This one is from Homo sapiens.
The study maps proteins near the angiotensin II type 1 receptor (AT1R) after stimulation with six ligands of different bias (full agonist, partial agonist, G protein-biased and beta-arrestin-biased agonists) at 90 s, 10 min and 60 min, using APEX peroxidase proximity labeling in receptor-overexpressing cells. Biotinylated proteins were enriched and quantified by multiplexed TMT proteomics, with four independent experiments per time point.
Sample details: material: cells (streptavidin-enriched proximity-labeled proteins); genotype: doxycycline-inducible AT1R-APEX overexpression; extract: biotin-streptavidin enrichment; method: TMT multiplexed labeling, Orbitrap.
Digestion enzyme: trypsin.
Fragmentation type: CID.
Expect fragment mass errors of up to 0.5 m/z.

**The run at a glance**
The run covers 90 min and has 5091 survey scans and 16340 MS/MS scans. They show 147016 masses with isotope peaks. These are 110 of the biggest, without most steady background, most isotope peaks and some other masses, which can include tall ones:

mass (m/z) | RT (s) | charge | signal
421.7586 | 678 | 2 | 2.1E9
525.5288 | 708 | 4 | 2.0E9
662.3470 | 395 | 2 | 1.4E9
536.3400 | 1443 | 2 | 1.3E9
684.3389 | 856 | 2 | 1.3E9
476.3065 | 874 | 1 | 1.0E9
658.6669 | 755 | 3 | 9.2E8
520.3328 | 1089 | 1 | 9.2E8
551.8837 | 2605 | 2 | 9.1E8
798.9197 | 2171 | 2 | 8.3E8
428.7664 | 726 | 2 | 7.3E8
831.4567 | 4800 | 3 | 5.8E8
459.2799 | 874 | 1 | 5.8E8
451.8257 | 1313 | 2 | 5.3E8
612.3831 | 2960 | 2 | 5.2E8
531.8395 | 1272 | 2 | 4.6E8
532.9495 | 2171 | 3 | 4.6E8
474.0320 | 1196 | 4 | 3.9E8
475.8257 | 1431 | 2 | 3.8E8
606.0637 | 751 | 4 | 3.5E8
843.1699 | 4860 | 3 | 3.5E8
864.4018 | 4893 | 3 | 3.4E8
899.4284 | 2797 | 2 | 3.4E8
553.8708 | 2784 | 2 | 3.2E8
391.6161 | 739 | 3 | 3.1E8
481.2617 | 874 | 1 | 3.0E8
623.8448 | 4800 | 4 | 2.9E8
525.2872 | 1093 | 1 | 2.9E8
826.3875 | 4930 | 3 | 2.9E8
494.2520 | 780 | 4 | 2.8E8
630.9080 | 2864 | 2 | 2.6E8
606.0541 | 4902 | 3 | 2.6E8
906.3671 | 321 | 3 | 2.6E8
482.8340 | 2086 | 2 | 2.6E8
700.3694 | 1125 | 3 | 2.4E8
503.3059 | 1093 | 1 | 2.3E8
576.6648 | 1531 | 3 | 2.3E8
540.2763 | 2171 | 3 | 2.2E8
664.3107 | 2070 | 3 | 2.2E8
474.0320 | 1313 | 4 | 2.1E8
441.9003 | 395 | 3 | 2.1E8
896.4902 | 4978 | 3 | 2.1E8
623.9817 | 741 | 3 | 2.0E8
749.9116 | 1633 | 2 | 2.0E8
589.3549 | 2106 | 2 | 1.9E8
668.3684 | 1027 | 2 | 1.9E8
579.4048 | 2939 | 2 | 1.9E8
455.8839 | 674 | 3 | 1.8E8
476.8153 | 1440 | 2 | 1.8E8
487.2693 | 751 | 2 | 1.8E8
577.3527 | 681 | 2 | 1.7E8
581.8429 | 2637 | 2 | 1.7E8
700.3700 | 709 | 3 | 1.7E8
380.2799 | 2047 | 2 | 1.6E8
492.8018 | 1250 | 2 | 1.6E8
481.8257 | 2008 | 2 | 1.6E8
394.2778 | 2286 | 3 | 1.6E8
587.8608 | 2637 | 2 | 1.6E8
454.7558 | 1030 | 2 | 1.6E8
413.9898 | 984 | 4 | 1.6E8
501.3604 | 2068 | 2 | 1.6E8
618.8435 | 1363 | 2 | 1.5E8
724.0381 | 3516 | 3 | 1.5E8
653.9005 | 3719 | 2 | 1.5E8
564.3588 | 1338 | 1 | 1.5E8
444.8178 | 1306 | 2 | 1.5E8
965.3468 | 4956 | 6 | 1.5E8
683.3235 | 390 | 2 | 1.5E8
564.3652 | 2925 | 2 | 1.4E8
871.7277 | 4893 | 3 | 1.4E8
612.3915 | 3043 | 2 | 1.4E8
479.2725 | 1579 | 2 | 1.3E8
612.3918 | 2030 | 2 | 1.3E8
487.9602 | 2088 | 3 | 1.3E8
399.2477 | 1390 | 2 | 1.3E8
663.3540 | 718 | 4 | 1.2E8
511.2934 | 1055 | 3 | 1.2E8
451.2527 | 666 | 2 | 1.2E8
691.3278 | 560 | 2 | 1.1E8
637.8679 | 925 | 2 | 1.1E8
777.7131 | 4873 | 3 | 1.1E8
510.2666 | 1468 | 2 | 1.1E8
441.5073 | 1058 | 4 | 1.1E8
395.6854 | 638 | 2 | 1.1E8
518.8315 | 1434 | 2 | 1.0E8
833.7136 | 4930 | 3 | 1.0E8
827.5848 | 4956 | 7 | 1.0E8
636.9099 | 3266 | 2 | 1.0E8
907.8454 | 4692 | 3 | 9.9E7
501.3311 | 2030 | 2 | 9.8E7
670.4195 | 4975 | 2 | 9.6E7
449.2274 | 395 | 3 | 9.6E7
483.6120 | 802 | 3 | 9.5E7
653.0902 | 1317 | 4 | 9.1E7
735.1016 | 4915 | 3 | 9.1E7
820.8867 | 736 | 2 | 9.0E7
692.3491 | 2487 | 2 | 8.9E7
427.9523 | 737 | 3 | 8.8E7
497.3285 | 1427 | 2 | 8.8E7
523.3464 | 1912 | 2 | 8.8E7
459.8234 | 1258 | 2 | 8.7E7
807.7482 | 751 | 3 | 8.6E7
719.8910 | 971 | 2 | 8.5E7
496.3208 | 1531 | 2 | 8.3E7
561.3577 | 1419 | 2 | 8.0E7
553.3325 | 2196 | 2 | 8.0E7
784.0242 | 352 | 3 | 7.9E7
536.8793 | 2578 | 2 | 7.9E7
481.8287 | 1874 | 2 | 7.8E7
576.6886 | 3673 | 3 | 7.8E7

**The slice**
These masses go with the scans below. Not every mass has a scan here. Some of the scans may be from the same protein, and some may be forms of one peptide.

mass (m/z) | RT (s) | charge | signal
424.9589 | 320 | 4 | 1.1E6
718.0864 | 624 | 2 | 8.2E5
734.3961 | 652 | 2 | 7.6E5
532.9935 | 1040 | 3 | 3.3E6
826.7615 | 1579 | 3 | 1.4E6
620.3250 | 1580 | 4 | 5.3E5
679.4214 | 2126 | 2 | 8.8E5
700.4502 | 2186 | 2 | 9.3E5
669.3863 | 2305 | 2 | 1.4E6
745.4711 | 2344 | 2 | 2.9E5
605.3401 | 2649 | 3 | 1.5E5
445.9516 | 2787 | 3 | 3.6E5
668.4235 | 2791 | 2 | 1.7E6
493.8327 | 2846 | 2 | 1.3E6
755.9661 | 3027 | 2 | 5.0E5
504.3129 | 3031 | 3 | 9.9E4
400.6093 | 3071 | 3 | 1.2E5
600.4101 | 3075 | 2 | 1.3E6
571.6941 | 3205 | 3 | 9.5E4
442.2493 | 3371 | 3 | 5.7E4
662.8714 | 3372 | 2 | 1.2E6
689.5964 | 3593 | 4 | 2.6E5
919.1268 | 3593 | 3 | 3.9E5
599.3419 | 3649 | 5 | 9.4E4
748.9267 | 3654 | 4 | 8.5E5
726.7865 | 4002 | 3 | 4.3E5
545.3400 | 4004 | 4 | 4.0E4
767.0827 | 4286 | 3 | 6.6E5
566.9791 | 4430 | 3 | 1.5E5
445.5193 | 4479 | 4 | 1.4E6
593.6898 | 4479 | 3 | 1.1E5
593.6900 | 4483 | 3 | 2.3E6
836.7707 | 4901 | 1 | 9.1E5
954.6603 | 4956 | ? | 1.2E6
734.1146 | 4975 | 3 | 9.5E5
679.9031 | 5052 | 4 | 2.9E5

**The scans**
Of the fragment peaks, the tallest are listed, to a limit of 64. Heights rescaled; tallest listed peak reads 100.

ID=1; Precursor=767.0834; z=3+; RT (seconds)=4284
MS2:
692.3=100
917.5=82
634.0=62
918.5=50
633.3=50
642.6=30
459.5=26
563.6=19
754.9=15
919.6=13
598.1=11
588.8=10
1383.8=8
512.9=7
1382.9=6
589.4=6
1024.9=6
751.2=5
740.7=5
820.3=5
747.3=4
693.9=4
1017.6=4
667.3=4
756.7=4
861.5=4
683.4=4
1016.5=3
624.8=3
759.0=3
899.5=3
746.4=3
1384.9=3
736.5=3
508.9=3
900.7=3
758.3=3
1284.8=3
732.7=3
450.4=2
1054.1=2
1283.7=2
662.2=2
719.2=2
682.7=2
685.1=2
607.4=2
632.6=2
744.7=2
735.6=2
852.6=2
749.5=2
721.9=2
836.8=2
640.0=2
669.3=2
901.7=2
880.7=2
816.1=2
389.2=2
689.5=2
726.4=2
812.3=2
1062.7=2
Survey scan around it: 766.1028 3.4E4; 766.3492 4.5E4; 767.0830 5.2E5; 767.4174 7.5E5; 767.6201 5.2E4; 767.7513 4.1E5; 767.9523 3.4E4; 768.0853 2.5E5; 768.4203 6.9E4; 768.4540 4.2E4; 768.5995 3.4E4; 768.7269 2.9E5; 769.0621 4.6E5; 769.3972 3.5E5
Top hit: (tmt)-LYIQNYTSAVPGTC(cam)LTIR, good
Annotation: y8 2+ (459.5); y9 2+ (508.9); b7 2+ (563.6); b8-H2O 2+ (598.1); b9-H2O 2+ (633.3); b9 2+ (642.6); b10 2+ (692.3); y6-NH3 (746.4); b4 (747.3); y7 (820.3); b5 (861.5); y8 (917.5); y8 isotope (918.5); y9 (1016.5); b17-H2O 2+ (1054.1); b9 (1283.7); b10 (1382.9)

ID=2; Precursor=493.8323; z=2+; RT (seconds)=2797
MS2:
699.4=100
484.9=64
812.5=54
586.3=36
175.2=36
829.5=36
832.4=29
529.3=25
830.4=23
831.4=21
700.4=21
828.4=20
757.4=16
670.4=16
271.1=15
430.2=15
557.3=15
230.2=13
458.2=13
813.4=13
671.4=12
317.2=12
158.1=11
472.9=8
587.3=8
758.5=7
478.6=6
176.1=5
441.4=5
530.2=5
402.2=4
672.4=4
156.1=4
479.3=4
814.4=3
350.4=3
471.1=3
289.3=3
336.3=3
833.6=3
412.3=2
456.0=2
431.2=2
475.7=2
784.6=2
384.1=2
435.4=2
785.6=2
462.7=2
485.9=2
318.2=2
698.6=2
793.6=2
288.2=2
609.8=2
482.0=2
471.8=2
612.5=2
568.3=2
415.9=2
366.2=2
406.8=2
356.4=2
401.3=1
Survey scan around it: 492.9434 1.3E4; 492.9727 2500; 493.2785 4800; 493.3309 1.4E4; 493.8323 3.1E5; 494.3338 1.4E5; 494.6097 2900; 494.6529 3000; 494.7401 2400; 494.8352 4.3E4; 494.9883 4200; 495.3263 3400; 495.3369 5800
Top hit: (tmt)-SLVGLLR, firm
Annotation: y1-NH3 (158.1); y1 (175.2); y2-NH3 (271.1); b1 (317.2); y3-NH3 (384.1); a2 (402.2); b2-H2O (412.3); b2 (430.2); b2 isotope (431.2); y4 (458.2); prec-H2O 2+ (484.9); b3 (529.3); b3 isotope (530.2); y5 (557.3); b4 (586.3); b4 isotope (587.3); y6 (670.4); b5 (699.4); b5 isotope (700.4); b6 (812.5); b6 isotope (813.4)

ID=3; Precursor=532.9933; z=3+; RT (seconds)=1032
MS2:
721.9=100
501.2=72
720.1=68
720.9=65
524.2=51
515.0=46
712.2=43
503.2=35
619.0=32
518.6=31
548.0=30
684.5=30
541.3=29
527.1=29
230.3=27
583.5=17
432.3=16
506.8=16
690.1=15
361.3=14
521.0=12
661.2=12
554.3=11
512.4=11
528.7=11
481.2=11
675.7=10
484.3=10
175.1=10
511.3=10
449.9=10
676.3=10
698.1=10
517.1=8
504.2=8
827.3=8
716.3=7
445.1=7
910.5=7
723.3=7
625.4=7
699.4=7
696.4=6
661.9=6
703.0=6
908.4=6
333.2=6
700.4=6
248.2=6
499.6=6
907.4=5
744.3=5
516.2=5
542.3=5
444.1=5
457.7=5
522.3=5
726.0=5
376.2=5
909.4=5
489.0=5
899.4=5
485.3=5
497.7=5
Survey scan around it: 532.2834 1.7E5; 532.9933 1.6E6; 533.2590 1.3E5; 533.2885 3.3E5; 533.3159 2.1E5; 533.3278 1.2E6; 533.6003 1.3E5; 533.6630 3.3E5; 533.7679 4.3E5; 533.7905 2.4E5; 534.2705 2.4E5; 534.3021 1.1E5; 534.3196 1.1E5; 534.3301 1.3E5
Top hit: (tmt)-MAAPVK(tmt)PPATR, firm
Annotation: y1 (175.1); b1 (361.3); b2 (432.3); y4 (444.1); y6 2+ (449.9); y7 2+ (499.6); b3 (503.2); b3 isotope (504.2); prec-H2O 3+ (527.1); b6 2+ (528.7); y5 (541.3); y5 isotope (542.3); y8 2+ (548.0); y9 2+ (583.5); y10 2+ (619.0); b9 2+ (661.2); b5 (699.4); b10 2+ (712.2)

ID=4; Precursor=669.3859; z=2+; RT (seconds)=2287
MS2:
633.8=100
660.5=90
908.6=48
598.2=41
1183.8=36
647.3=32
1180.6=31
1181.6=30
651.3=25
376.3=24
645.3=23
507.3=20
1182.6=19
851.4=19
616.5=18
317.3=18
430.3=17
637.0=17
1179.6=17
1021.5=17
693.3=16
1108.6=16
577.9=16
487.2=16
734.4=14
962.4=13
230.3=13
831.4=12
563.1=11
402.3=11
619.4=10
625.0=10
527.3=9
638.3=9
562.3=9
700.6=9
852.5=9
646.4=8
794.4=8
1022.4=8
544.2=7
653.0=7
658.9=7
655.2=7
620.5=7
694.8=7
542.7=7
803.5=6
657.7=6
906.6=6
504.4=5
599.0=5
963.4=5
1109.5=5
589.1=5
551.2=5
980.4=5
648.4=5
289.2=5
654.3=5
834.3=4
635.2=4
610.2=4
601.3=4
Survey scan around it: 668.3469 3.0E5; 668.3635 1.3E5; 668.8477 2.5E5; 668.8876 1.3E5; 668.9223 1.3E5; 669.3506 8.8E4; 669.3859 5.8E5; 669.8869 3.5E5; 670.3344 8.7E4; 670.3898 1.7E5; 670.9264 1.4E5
Top hit: (tmt)-SLGGTWMK(tmt), firm
Annotation: a1 (289.2); b1 (317.3); y1 (376.3); a2 (402.3); b2 (430.3); b3 (487.2); y2 (507.3); b4 (544.2); b5 (645.3); b5 isotope (646.4); prec-H2O 2+ (660.5); y3 (693.3); y4 (794.4); a6 (803.5); b6 (831.4); y5-NH3 (834.3); y5 (851.4); y5 isotope (852.5); y6 (908.6); b7 (962.4); b7 isotope (963.4); y7 (1021.5); y7 isotope (1022.4)

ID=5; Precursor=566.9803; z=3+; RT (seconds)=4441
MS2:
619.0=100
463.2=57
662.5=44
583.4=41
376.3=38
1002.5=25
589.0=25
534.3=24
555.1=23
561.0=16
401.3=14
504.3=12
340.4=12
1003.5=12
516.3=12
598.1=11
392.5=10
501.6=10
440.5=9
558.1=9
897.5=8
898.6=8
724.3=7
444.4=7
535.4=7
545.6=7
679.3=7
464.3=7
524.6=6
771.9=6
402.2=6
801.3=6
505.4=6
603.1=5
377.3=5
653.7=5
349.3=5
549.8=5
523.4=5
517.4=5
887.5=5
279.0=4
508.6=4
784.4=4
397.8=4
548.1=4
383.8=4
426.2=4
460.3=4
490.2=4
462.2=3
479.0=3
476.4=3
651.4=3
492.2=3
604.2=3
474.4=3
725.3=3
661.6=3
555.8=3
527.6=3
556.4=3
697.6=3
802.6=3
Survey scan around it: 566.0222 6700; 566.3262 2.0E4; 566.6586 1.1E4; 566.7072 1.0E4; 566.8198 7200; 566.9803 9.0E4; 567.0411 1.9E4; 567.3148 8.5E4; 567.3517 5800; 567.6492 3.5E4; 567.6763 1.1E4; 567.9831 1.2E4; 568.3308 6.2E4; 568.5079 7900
Top hit: (tmt)-LFSFYDYASK(tmt), good
Annotation: y1 (376.3); y1 isotope (377.3); a2 (462.2); y2 (463.2); y2 isotope (464.3); b2 (490.2); b6 2+ (501.6); y3-H2O (516.3); y3-H2O isotope (517.4); y3 (534.3); y3 isotope (535.4); prec-H2O 3+ (561.0); b7 2+ (583.4); b8 2+ (619.0); b9 2+ (662.5); b4 (724.3); b4 isotope (725.3); b5 (887.5); b6 (1002.5); b6 isotope (1003.5)

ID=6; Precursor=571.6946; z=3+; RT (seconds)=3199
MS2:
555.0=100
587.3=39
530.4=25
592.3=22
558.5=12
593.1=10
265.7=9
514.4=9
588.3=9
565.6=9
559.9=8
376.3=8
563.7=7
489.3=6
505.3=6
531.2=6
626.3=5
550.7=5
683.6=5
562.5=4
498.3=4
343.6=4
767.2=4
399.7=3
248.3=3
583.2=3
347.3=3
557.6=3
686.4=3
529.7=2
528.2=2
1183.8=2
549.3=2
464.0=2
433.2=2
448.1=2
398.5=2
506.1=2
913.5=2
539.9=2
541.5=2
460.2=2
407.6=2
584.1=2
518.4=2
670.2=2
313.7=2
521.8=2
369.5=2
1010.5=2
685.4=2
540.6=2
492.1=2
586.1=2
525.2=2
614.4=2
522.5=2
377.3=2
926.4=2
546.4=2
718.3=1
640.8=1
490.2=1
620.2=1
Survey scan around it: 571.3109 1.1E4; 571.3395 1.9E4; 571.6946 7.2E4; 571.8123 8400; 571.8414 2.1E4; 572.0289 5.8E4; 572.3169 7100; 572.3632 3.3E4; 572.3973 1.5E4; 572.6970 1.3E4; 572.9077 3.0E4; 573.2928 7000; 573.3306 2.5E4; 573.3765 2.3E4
Top hit: (tmt)-GTLIAIQTVGPGK(tmt), firm
Annotation: y3 2+ (265.7); y1 (376.3); y1 isotope (377.3); b6 2+ (399.7); y2 (433.2); b7 2+ (464.0); b8 2+ (514.4); y3 (530.4); y3 isotope (531.2); b9-H2O 2+ (555.0); prec-H2O 3+ (565.6); y4 (587.3); y4 isotope (588.3); b10 2+ (592.3); y5 (686.4); b10 (1183.8)

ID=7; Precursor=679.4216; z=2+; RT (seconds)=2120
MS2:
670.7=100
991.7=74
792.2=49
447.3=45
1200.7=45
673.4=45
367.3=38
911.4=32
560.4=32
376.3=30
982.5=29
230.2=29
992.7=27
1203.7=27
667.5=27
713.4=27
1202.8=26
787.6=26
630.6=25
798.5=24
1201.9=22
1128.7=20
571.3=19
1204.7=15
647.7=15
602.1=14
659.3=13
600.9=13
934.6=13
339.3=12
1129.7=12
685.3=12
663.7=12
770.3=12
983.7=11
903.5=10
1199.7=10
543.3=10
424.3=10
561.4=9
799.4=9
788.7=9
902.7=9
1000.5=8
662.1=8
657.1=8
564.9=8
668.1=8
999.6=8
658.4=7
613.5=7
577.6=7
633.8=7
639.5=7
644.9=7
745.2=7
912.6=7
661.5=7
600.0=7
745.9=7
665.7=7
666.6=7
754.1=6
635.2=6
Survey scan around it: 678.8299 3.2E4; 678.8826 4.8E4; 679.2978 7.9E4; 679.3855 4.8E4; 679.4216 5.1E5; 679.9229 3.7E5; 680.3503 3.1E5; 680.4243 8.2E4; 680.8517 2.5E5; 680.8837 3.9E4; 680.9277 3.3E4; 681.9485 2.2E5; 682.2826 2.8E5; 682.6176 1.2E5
Top hit: (tmt)-HGFNLLAK(tmt), firm
Annotation: a1 (339.3); b1 (367.3); y1 (376.3); b2 (424.3); y2 (447.3); a3 or y3-NH3 (543.3); y3 (560.4); y3 isotope (561.4); b3 (571.3); prec-H2O 2+ (670.7); y4 (673.4); b4 (685.3); y5 (787.6); y5 isotope (788.7); b5 (798.5); b5 isotope (799.4); b6 (911.4); b6 isotope (912.6); y6 (934.6); b7 (982.5); b7 isotope (983.7); y7 (991.7); y7 isotope (992.7)

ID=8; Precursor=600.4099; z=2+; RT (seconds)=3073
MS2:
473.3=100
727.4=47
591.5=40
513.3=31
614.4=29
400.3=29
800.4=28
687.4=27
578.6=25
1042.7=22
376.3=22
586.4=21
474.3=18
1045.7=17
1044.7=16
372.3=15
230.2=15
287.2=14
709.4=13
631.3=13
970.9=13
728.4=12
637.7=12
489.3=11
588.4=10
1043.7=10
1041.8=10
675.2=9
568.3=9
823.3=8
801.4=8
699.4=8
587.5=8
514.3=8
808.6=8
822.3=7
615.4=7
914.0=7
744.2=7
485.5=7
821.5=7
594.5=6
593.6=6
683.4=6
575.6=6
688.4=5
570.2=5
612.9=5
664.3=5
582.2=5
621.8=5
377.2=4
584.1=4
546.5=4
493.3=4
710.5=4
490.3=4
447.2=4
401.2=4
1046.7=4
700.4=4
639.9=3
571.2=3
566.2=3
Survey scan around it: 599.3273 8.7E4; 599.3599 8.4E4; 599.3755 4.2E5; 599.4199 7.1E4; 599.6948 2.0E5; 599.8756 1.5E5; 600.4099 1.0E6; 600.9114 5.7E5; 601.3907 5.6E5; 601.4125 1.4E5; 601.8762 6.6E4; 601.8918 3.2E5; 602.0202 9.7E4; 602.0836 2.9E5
Top hit: (tmt)-GILTLPK(tmt), firm
Annotation: b1 (287.2); a2 (372.3); y1 (376.3); y1 isotope (377.2); b2 (400.3); b2 isotope (401.2); y2 (473.3); y2 isotope (474.3); a3 (485.5); b3 (513.3); b3 isotope (514.3); y3-H2O (568.3); y3 (586.4); y3 isotope (587.5); prec-H2O 2+ (591.5); b4 (614.4); b4 isotope (615.4); y4 (687.4); y4 isotope (688.4); a5 (699.4); b5-H2O (709.4); b5-H2O isotope (710.5); b5 (727.4); b5 isotope (728.4); y5 (800.4); y5 isotope (801.4)

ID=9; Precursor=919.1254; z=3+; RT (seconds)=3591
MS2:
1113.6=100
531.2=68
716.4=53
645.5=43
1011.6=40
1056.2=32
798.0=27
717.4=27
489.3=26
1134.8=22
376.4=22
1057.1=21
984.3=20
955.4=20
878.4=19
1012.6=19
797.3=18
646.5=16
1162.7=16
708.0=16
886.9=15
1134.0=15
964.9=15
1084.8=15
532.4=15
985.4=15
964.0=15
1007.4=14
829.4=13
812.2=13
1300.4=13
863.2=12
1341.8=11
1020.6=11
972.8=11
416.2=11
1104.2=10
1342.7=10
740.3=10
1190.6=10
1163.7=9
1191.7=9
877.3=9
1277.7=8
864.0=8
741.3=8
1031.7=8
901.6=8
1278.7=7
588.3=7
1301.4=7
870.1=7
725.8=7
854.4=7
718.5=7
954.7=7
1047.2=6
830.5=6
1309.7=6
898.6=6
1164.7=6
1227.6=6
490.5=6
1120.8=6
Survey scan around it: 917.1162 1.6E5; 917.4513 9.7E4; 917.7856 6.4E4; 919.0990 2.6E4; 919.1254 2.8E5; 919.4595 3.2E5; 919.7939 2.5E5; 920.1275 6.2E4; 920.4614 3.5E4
Top hit: (tmt)-GEDPLAGDQNDHDMDSIAGVLK(tmt), firm
Annotation: y1 (376.4); b2 (416.2); y2 (489.3); y2 isotope (490.5); b3 (531.2); b3 isotope (532.4); y3 (588.3); y4 (645.5); y4 isotope (646.5); y11 2+ (708.0); y5 (716.4); y5 isotope (717.4); b12 2+ (740.3); b13 2+ (797.3); b14 2+ (863.2); y14 2+ (886.9); y7-H2O (898.6); b16-NH3 2+ or b16-H2O 2+ (955.4); y16 2+ (972.8); b8 (984.3); b8 isotope (985.4); b17-H2O 2+ (1011.6); b17 2+ (1020.6); y8 (1031.7); b18 2+ (1056.2); b19 2+ (1084.8); b20 2+ (1134.0); y9 (1162.7); y9 isotope (1163.7); b21 2+ (1190.6); y10 (1277.7); y10 isotope (1278.7)

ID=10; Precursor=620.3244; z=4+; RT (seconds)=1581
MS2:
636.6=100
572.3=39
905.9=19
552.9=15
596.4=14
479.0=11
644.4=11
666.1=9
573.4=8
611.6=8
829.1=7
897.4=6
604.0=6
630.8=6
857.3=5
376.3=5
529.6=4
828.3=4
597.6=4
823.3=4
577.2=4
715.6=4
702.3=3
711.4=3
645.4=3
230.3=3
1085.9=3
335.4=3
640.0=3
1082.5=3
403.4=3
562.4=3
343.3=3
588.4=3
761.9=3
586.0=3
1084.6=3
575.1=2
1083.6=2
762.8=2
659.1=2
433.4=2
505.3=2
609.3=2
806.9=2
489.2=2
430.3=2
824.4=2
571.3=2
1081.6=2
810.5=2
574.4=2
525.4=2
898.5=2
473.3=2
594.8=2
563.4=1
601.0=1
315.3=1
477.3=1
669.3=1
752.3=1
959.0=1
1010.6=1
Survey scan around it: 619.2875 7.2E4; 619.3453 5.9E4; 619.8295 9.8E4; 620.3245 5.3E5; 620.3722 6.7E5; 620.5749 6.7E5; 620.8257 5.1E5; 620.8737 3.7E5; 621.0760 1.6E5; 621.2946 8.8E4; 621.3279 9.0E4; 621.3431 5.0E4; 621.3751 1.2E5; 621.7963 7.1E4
Top hit: (tmt)-ENVPPGPEVC(cam)ITHQEGEK(tmt), firm
Annotation: y1 (376.3); y6 2+ (479.0); y2 (505.3); y12 3+ (552.9); y3 (562.4); b3 (572.3); b3 isotope (573.4); y8 2+ (586.0); y15 3+ (636.6); y9 2+ (666.1); b11 2+ (711.4); y10 2+ (715.6); b12 2+ (761.9); b6 (823.3); b6 isotope (824.4); y14 2+ (905.9)

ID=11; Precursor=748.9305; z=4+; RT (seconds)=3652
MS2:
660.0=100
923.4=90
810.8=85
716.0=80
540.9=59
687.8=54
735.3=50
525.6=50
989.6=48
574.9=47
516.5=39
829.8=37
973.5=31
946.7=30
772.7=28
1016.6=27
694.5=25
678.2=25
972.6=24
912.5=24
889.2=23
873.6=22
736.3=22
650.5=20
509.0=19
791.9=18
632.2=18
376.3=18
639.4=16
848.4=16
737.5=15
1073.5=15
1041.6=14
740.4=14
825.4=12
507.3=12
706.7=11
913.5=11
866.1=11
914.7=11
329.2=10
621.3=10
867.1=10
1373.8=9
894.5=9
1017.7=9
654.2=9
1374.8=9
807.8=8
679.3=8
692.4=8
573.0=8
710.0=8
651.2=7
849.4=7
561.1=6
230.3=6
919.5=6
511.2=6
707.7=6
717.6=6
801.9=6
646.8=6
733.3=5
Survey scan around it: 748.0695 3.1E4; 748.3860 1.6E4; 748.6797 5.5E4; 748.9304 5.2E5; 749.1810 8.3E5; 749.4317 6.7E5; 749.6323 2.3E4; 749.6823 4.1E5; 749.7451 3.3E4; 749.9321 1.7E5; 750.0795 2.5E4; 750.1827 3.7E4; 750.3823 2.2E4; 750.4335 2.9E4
Top hit: (tmt)-VPVNWSHVNK(tmt)PPYPALGGNMK(tmt), good
Annotation: b1 (329.2); y1 (376.3); y2 (507.3); y8 2+ (509.0); b7 2+ (525.6); b10 3+ (540.9); b11 3+ (573.0); b8 2+ (574.9); y3 (621.3); b4 (639.4); b13 3+ (660.0); y11 2+ (687.8); b14 3+ (692.4); y15 3+ (694.5); b15 3+ (716.0); y5 (735.3); y5 isotope (736.3); b17 3+ (772.7); b10 2+ (810.8); b5 (825.4); b19 3+ (829.8); y6 (848.4); y6 isotope (849.4); y12 2+ (866.1); b6-H2O (894.5); b6 (912.5); b6 isotope (913.5); y7 (919.5); y13 2+ (923.4); y14 2+ (972.6); y8 (1016.6); y8 isotope (1017.7); y15 2+ (1041.6); b15 2+ (1073.5); y11 (1373.8); y11 isotope (1374.8)

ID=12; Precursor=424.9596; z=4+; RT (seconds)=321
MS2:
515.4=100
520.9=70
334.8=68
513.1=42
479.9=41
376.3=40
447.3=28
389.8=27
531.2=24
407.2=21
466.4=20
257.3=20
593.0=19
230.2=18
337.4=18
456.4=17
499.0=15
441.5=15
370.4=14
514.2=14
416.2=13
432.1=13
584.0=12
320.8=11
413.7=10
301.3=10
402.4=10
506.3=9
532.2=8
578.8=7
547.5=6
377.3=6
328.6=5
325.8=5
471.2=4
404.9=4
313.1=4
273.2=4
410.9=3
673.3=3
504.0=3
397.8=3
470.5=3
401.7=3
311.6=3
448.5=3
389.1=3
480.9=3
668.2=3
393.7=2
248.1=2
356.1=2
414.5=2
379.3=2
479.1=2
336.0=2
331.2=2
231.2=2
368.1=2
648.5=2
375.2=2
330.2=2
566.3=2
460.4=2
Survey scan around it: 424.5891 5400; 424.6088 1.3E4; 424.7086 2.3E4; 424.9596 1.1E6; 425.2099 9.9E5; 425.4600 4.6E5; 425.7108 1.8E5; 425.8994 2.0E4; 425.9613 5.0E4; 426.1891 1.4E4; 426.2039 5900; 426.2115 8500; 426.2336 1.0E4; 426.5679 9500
Top hit: HYTEHADGLC(cam)HK(tmt), good
Annotation: y2 2+ or b4-H2O 2+ (257.3); a2 (273.2); b2 (301.3); b5 2+ (334.8); y3 2+ (337.4); b6 2+ (370.4); y1 (376.3); y1 isotope (377.3); y8 3+ or b10-H2O 3+ (389.8); b8-H2O 2+ (447.3); b8 2+ (456.4); y10 3+ (466.4); y6 2+ (479.9); y2 or b9 2+ (513.1); y7 2+ (515.4); y11 3+ (520.9); b4 (531.2); b4 isotope (532.2); b10 2+ (593.0); b5 (668.2); y3 (673.3)

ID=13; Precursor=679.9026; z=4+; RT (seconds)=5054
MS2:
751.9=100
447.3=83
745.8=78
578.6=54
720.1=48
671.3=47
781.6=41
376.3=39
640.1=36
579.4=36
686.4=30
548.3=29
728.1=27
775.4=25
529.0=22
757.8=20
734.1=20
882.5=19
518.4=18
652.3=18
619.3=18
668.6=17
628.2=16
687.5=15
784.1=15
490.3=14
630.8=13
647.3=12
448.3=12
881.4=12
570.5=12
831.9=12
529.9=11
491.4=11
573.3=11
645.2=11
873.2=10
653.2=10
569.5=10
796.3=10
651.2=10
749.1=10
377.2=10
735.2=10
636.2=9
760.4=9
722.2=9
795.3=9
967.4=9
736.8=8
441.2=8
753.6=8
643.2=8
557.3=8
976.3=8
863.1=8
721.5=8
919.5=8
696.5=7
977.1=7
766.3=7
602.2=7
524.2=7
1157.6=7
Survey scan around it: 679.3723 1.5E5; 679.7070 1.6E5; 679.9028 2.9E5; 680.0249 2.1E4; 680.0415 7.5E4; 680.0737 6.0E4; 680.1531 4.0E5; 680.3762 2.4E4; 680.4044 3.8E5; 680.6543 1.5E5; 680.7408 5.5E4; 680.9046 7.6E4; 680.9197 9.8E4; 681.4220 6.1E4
Top hit: (tmt)-MIVLPPLTDQTGTQLIFTAAK(tmt), good
Annotation: y1 (376.3); y1 isotope (377.2); y2 (447.3); y2 isotope (448.3); y3 (518.4); b3 (573.3); y4 (619.3); y10 2+ (640.1); b4 (686.4); b4 isotope (687.5); b11 2+ (720.1); y5 (766.3); b14 2+ (863.1); b16 2+ (976.3)

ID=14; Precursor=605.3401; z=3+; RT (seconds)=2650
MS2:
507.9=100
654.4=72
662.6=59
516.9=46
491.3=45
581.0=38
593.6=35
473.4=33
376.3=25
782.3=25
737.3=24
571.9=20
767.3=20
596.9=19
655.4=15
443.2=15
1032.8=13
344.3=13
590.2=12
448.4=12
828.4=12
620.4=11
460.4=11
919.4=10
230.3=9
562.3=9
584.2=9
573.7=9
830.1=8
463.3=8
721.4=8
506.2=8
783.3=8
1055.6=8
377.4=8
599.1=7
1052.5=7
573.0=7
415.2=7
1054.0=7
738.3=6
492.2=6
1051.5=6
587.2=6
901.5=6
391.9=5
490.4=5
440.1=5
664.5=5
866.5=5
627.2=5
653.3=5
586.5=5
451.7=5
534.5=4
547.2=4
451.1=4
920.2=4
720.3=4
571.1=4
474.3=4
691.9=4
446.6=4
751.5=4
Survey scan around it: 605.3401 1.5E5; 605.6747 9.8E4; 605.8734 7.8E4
Top hit: (tmt)-YLSAGPTLQYDK(tmt), firm
Annotation: y1 (376.3); y1 isotope (377.4); y4 2+ (391.9); y5 2+ (448.4); b7 2+ (460.4); y2 (491.3); y2 isotope (492.2); b2 (506.2); b8-H2O 2+ (507.9); b8 2+ (516.9); b9-H2O 2+ (571.9); b9 2+ (581.0); b3 (593.6); y3 (654.4); y3 isotope (655.4); b10 2+ (662.6); b4 (664.5); b5 (721.4); y4 (782.3); y4 isotope (783.3); b7-H2O (901.5); b7 (919.4); b8 (1032.8)

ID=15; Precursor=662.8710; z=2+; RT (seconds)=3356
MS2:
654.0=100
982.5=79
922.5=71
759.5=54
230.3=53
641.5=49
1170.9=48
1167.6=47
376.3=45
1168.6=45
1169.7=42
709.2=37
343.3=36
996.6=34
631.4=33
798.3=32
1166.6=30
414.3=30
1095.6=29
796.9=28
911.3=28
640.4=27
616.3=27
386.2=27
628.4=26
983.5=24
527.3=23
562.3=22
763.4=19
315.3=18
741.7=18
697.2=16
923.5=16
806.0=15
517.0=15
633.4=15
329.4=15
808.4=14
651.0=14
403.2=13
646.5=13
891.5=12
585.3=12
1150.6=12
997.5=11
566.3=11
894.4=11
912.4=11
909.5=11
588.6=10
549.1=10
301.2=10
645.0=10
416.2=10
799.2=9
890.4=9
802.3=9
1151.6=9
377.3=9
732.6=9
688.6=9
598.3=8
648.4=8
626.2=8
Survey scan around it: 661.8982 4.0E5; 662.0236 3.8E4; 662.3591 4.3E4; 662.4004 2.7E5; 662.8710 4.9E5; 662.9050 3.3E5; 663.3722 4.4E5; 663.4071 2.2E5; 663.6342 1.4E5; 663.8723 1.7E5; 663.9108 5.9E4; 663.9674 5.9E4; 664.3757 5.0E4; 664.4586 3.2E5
Top hit: (tmt)-IALTMYPMR, firm
Annotation: a1 (315.3); b1 (343.3); y3-NH3 or a2 (386.2); y3 (403.2); b2 (414.3); b3 (527.3); y4 (566.3); b4 (628.4); prec-H2O 2+ (654.0); y5 (697.2); b5 (759.5); y6 (798.3); y6 isotope (799.2); y7-NH3 (894.4); y7 (911.3); y7 isotope (912.4); b6 (922.5); b6 isotope (923.5); y8 (982.5); y8 isotope (983.5); b8 (1150.6); b8 isotope (1151.6)

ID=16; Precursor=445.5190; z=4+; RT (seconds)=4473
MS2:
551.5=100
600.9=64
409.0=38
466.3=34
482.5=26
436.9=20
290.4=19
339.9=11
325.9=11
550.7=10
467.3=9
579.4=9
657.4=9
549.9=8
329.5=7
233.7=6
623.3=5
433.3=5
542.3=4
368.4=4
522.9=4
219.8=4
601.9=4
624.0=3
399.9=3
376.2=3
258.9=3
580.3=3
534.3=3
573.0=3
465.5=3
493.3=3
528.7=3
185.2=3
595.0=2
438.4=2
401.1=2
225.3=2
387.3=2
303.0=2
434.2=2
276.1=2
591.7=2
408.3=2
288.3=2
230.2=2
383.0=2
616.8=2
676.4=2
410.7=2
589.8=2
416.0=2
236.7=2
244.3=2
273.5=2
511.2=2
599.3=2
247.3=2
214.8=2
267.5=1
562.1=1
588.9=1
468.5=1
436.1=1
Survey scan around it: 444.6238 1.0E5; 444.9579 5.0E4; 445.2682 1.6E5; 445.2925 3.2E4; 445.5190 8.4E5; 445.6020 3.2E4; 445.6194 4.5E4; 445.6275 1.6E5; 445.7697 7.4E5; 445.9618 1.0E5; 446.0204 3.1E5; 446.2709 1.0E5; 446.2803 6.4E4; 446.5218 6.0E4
Top hit: (tmt)-VHLVGIDIFTGK(tmt) plus a sodium ion in place of a proton (+21.982 Da), site not determined, good
Annotation: b3 2+ (290.4); b4 2+ (339.9); y1 (376.2); y2 (433.3); b2 or y6 2+ (466.3); b7 2+ (493.3); y7 2+ (522.9); y3 (534.3); b8 2+ (549.9); y8 2+ (551.5); b3 (579.4); b3 isotope (580.3); y9 2+ (600.9); y10 2+ (657.4)

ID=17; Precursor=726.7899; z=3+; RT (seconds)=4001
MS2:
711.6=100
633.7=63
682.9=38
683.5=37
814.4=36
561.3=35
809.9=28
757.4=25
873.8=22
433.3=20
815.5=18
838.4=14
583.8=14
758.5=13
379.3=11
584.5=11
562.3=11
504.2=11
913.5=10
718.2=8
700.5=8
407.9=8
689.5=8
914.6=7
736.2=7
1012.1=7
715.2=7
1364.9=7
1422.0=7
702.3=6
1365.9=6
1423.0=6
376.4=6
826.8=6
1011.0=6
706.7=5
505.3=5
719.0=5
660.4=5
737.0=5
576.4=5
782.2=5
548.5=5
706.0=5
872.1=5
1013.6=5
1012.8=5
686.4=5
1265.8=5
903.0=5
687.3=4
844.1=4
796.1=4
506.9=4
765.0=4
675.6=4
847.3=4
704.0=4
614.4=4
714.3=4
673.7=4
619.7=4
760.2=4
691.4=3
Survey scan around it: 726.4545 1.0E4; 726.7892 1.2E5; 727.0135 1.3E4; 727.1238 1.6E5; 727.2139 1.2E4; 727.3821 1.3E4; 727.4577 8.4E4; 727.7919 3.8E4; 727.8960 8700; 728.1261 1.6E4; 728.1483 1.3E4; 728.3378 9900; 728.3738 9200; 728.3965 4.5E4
Top hit: (tmt)-TVRPGELLAVVGPVGAGK(tmt), good
Annotation: y1 (376.4); y6 2+ (379.3); y2 (433.3); y3 (504.2); y9 2+ (506.9); b8 2+ (548.5); y4 (561.3); y4 isotope (562.3); b9 2+ or y16 3+ (583.8); b10 2+ (633.7); y5 (660.4); b11 2+ (682.9); b12 2+ (711.6); y6 (757.4); y6 isotope (758.5); b14 2+ (809.9); y7 (814.4); y7 isotope (815.5); b15 2+ (838.4); b16 2+ (873.8); y8 (913.5); y8 isotope (914.6); b10 (1265.8); b11 (1364.9); b11 isotope (1365.9)

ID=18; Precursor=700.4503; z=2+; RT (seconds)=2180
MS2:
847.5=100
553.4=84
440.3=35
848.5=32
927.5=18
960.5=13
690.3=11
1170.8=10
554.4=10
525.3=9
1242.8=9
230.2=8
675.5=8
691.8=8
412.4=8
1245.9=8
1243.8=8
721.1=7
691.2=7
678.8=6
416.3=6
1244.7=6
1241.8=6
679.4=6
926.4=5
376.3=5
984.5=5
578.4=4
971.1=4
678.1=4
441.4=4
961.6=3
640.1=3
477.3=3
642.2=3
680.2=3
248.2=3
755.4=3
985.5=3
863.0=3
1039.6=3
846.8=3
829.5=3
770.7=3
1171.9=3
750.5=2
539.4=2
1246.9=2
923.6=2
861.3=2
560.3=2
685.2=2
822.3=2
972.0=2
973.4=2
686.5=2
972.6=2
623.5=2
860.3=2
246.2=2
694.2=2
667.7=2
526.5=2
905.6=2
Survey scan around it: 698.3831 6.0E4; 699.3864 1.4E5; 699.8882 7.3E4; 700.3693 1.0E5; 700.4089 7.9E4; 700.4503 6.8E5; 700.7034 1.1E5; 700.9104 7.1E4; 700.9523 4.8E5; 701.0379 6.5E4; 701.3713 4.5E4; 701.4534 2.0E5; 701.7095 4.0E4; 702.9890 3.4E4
Top hit: (tmt)-PLLPATTTK(tmt), firm
Annotation: y1 (376.3); a2 (412.4); b2 (440.3); b2 isotope (441.4); y2 (477.3); a3 (525.3); b3 (553.4); b3 isotope (554.4); y3-H2O (560.3); y3 (578.4); y4 (679.4); y5 (750.5); y6-H2O (829.5); y6 (847.5); y6 isotope (848.5); b7-H2O (905.6); b7 (923.6); y7 (960.5); y7 isotope (961.6)

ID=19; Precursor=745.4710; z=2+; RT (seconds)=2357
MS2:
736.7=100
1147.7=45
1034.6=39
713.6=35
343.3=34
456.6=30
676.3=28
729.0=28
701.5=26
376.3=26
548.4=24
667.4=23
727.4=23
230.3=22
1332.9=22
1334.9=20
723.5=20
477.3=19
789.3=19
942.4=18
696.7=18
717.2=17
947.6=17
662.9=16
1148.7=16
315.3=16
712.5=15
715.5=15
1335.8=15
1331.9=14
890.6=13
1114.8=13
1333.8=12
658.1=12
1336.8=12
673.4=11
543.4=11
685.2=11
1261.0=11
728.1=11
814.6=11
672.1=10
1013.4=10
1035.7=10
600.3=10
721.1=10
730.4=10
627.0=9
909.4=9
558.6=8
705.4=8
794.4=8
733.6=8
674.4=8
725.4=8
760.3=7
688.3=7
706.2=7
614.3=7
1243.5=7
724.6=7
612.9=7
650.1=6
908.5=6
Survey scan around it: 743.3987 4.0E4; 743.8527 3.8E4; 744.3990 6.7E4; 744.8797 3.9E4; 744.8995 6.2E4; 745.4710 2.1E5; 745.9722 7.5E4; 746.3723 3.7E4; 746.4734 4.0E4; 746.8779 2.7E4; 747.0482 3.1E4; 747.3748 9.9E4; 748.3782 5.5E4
Top hit: (tmt)-IISGTLQATK(tmt), firm
Annotation: a1 (315.3); b1 (343.3); y1 (376.3); y2 (477.3); b3 (543.4); y3 (548.4); b4 (600.3); a5 (673.4); y4 (676.3); b5 (701.5); prec-H2O 2+ (736.7); b6 (814.6); y6 (890.6); y7 (947.6); y8 (1034.6); y8 isotope (1035.7); b9 (1114.8); y9 (1147.7); y9 isotope (1148.7)

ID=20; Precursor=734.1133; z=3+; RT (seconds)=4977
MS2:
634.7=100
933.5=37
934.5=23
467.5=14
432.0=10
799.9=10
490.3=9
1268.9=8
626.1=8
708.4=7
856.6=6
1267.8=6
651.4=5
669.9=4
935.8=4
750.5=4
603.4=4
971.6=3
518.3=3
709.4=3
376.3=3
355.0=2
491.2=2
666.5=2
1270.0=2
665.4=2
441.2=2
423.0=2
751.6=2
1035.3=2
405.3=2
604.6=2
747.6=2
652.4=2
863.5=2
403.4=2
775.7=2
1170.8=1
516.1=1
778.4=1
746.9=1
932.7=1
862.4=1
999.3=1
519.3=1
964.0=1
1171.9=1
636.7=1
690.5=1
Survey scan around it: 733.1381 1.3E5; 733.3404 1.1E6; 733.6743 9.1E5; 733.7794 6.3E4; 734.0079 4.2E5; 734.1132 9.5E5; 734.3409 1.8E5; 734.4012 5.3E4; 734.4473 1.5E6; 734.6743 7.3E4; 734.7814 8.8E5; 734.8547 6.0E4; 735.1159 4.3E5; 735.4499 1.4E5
Top hit: (tmt)-GPGPLGPGAPPPLLFLNK(tmt), firm
Annotation: y1 (376.3); b8 2+ or y5 2+ (432.0); b9 2+ (467.5); y2 (490.3); y2 isotope (491.2); y3 (603.4); y9 2+ (634.7); b5 (651.4); b5 isotope (652.4); b6 (708.4); b6 isotope (709.4); y4 (750.5); y4 isotope (751.6); b15 2+ (799.9); b9 (933.5); b9 isotope (934.5); y9 (1267.8)

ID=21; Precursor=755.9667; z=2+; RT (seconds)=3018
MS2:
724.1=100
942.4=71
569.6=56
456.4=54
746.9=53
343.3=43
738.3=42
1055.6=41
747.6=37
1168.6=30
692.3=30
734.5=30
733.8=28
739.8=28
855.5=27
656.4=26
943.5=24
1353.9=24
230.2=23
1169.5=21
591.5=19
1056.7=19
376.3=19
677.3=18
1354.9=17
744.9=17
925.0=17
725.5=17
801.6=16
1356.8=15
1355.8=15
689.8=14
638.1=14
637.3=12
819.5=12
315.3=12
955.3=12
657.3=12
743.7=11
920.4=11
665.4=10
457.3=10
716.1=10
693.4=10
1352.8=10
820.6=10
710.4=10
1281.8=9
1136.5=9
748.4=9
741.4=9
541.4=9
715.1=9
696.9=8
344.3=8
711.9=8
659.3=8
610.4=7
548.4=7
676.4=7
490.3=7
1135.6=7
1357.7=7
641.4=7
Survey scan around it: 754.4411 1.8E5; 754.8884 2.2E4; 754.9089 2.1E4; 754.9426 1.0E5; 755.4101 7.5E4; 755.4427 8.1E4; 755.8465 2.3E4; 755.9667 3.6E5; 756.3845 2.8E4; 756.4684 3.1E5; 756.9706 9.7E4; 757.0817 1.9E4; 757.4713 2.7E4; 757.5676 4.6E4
Top hit: (tmt)-LLISYTTNK(tmt), firm
Annotation: a1 (315.3); b1 (343.3); y1 (376.3); b2 (456.4); b2 isotope (457.3); y2 (490.3); a3 (541.4); b3 (569.6); y3 (591.5); b4 (656.4); b4 isotope (657.3); y4 (692.3); y4 isotope (693.4); prec-H2O 2+ (746.9); b5-H2O (801.6); b5 (819.5); y5 (855.5); b6 (920.4); y6 (942.4); y6 isotope (943.5); y7 (1055.6); y7 isotope (1056.7); b8 (1135.6); y8 (1168.6); y8 isotope (1169.5)

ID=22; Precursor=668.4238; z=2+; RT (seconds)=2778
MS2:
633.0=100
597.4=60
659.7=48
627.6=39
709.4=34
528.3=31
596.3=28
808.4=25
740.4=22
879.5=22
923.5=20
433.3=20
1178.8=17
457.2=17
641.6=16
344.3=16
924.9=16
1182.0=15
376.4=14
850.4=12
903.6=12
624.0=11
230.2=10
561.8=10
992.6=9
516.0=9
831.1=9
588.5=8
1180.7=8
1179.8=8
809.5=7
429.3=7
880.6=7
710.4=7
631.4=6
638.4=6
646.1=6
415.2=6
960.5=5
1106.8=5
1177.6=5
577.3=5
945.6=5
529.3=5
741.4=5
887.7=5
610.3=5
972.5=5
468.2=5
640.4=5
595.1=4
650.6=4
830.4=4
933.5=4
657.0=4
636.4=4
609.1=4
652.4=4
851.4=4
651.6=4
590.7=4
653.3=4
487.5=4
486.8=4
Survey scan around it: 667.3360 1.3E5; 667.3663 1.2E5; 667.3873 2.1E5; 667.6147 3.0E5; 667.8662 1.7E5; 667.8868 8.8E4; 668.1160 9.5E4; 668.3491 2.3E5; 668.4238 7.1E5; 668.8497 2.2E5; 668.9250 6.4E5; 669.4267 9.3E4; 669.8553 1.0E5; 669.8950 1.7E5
Top hit: (tmt)-NLAVLYGK(tmt), firm
Annotation: b1 (344.3); y1 (376.4); y2-H2O (415.2); a2 (429.3); y2 (433.3); b2 (457.2); b3 (528.3); b3 isotope (529.3); y3 (596.3); b4-NH3 (610.3); b4 (627.6); prec-H2O 2+ (659.7); y4 (709.4); y4 isotope (710.4); b5 (740.4); b5 isotope (741.4); y5 (808.4); y5 isotope (809.5); y6 (879.5); y6 isotope (880.6); b6 (903.6); b7 (960.5); y7 (992.6)

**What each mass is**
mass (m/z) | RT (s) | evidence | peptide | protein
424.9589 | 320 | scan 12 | HYTEHADGLC(cam)HK(tmt) | YES1
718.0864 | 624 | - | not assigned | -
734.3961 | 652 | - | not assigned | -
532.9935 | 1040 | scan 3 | (tmt)-MAAPVK(tmt)PPATR | SRGAP2
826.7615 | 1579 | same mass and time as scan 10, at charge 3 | (tmt)-ENVPPGPEVC(cam)ITHQEGEK(tmt) | LIMA1
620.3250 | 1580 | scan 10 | (tmt)-ENVPPGPEVC(cam)ITHQEGEK(tmt) | LIMA1
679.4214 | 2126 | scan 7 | (tmt)-HGFNLLAK(tmt) | EPS8
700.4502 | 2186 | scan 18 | (tmt)-PLLPATTTK(tmt) | PSD3
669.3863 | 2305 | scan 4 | (tmt)-SLGGTWMK(tmt) | EPS8
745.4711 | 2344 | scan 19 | (tmt)-IISGTLQATK(tmt) | PSD3
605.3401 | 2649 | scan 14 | (tmt)-YLSAGPTLQYDK(tmt) | VANGL1
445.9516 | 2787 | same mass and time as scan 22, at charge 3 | (tmt)-NLAVLYGK(tmt) | KLC1 (or a close relative)
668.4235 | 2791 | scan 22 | (tmt)-NLAVLYGK(tmt) | KLC1 (or a close relative)
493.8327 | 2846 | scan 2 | (tmt)-SLVGLLR | EIF3L
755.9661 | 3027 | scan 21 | (tmt)-LLISYTTNK(tmt) | CDC42
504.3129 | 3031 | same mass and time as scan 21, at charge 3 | (tmt)-LLISYTTNK(tmt) | CDC42
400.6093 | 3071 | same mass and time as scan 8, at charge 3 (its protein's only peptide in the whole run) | (tmt)-GILTLPK(tmt) | TC2N (rests on one peptide)
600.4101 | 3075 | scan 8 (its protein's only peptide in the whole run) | (tmt)-GILTLPK(tmt) | TC2N (rests on one peptide)
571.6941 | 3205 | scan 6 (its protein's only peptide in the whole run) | (tmt)-GTLIAIQTVGPGK(tmt) | SETDB1 (rests on one peptide)
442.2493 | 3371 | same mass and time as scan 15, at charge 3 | (tmt)-IALTMYPMR | EIF3L
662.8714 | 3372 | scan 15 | (tmt)-IALTMYPMR | EIF3L
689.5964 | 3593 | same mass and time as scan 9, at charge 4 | (tmt)-GEDPLAGDQNDHDMDSIAGVLK(tmt) | SRGAP2
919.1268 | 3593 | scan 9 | (tmt)-GEDPLAGDQNDHDMDSIAGVLK(tmt) | SRGAP2
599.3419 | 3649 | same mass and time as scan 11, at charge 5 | (tmt)-VPVNWSHVNK(tmt)PPYPALGGNMK(tmt) | PLS1
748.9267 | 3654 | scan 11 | (tmt)-VPVNWSHVNK(tmt)PPYPALGGNMK(tmt) | PLS1
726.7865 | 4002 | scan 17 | (tmt)-TVRPGELLAVVGPVGAGK(tmt) | ABCC4
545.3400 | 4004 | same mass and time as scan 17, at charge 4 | (tmt)-TVRPGELLAVVGPVGAGK(tmt) | ABCC4
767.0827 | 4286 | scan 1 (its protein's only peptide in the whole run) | (tmt)-LYIQNYTSAVPGTC(cam)LTIR | SNX27 (rests on one peptide)
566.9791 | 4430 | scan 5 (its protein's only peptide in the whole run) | (tmt)-LFSFYDYASK(tmt) | ABRAXAS2 (rests on one peptide)
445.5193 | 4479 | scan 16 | (tmt)-VHLVGIDIFTGK(tmt) with a sodium ion in place of a proton (+21.982 Da); the site is not settled | EIF5A (or a close relative)
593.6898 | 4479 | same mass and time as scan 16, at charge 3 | (tmt)-VHLVGIDIFTGK(tmt), carrying a sodium ion in place of a proton (+21.982 Da) at an undetermined site | EIF5A (or a close relative)
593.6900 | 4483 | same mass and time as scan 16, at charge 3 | (tmt)-VHLVGIDIFTGK(tmt) and a sodium ion in place of a proton (+21.982 Da), position not fixed by the fragments | EIF5A (or a close relative)
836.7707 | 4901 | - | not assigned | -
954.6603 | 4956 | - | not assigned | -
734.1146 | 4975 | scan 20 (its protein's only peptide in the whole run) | (tmt)-GPGPLGPGAPPPLLFLNK(tmt) | RTN1 (rests on one peptide)
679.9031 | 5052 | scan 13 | (tmt)-MIVLPPLTDQTGTQLIFTAAK(tmt) | UNC13B

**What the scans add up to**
- Scans 2 and 15: 2 peptides of Eukaryotic translation initiation factor 3 subunit L (EIF3L, Q9Y262). These scans cover residues 273-279 and 373-381 of its 564 residues.
- Scans 3 and 9: 2 peptides of SLIT-ROBO Rho GTPase-activating protein 2 (SRGAP2, O75044). These scans cover residues 545-566 and 1030-1040 of its 1071 residues.
- Scans 4 and 7: 2 peptides of Epidermal growth factor receptor kinase substrate 8 (EPS8, Q12929). These scans cover residues 337-344 and 408-415 of its 822 residues.
- Scans 18 and 19: 2 peptides of PH and SEC7 domain-containing protein 3 (PSD3, Q9NYI0). These scans cover residues 145-154 and 918-926 of its 1048 residues.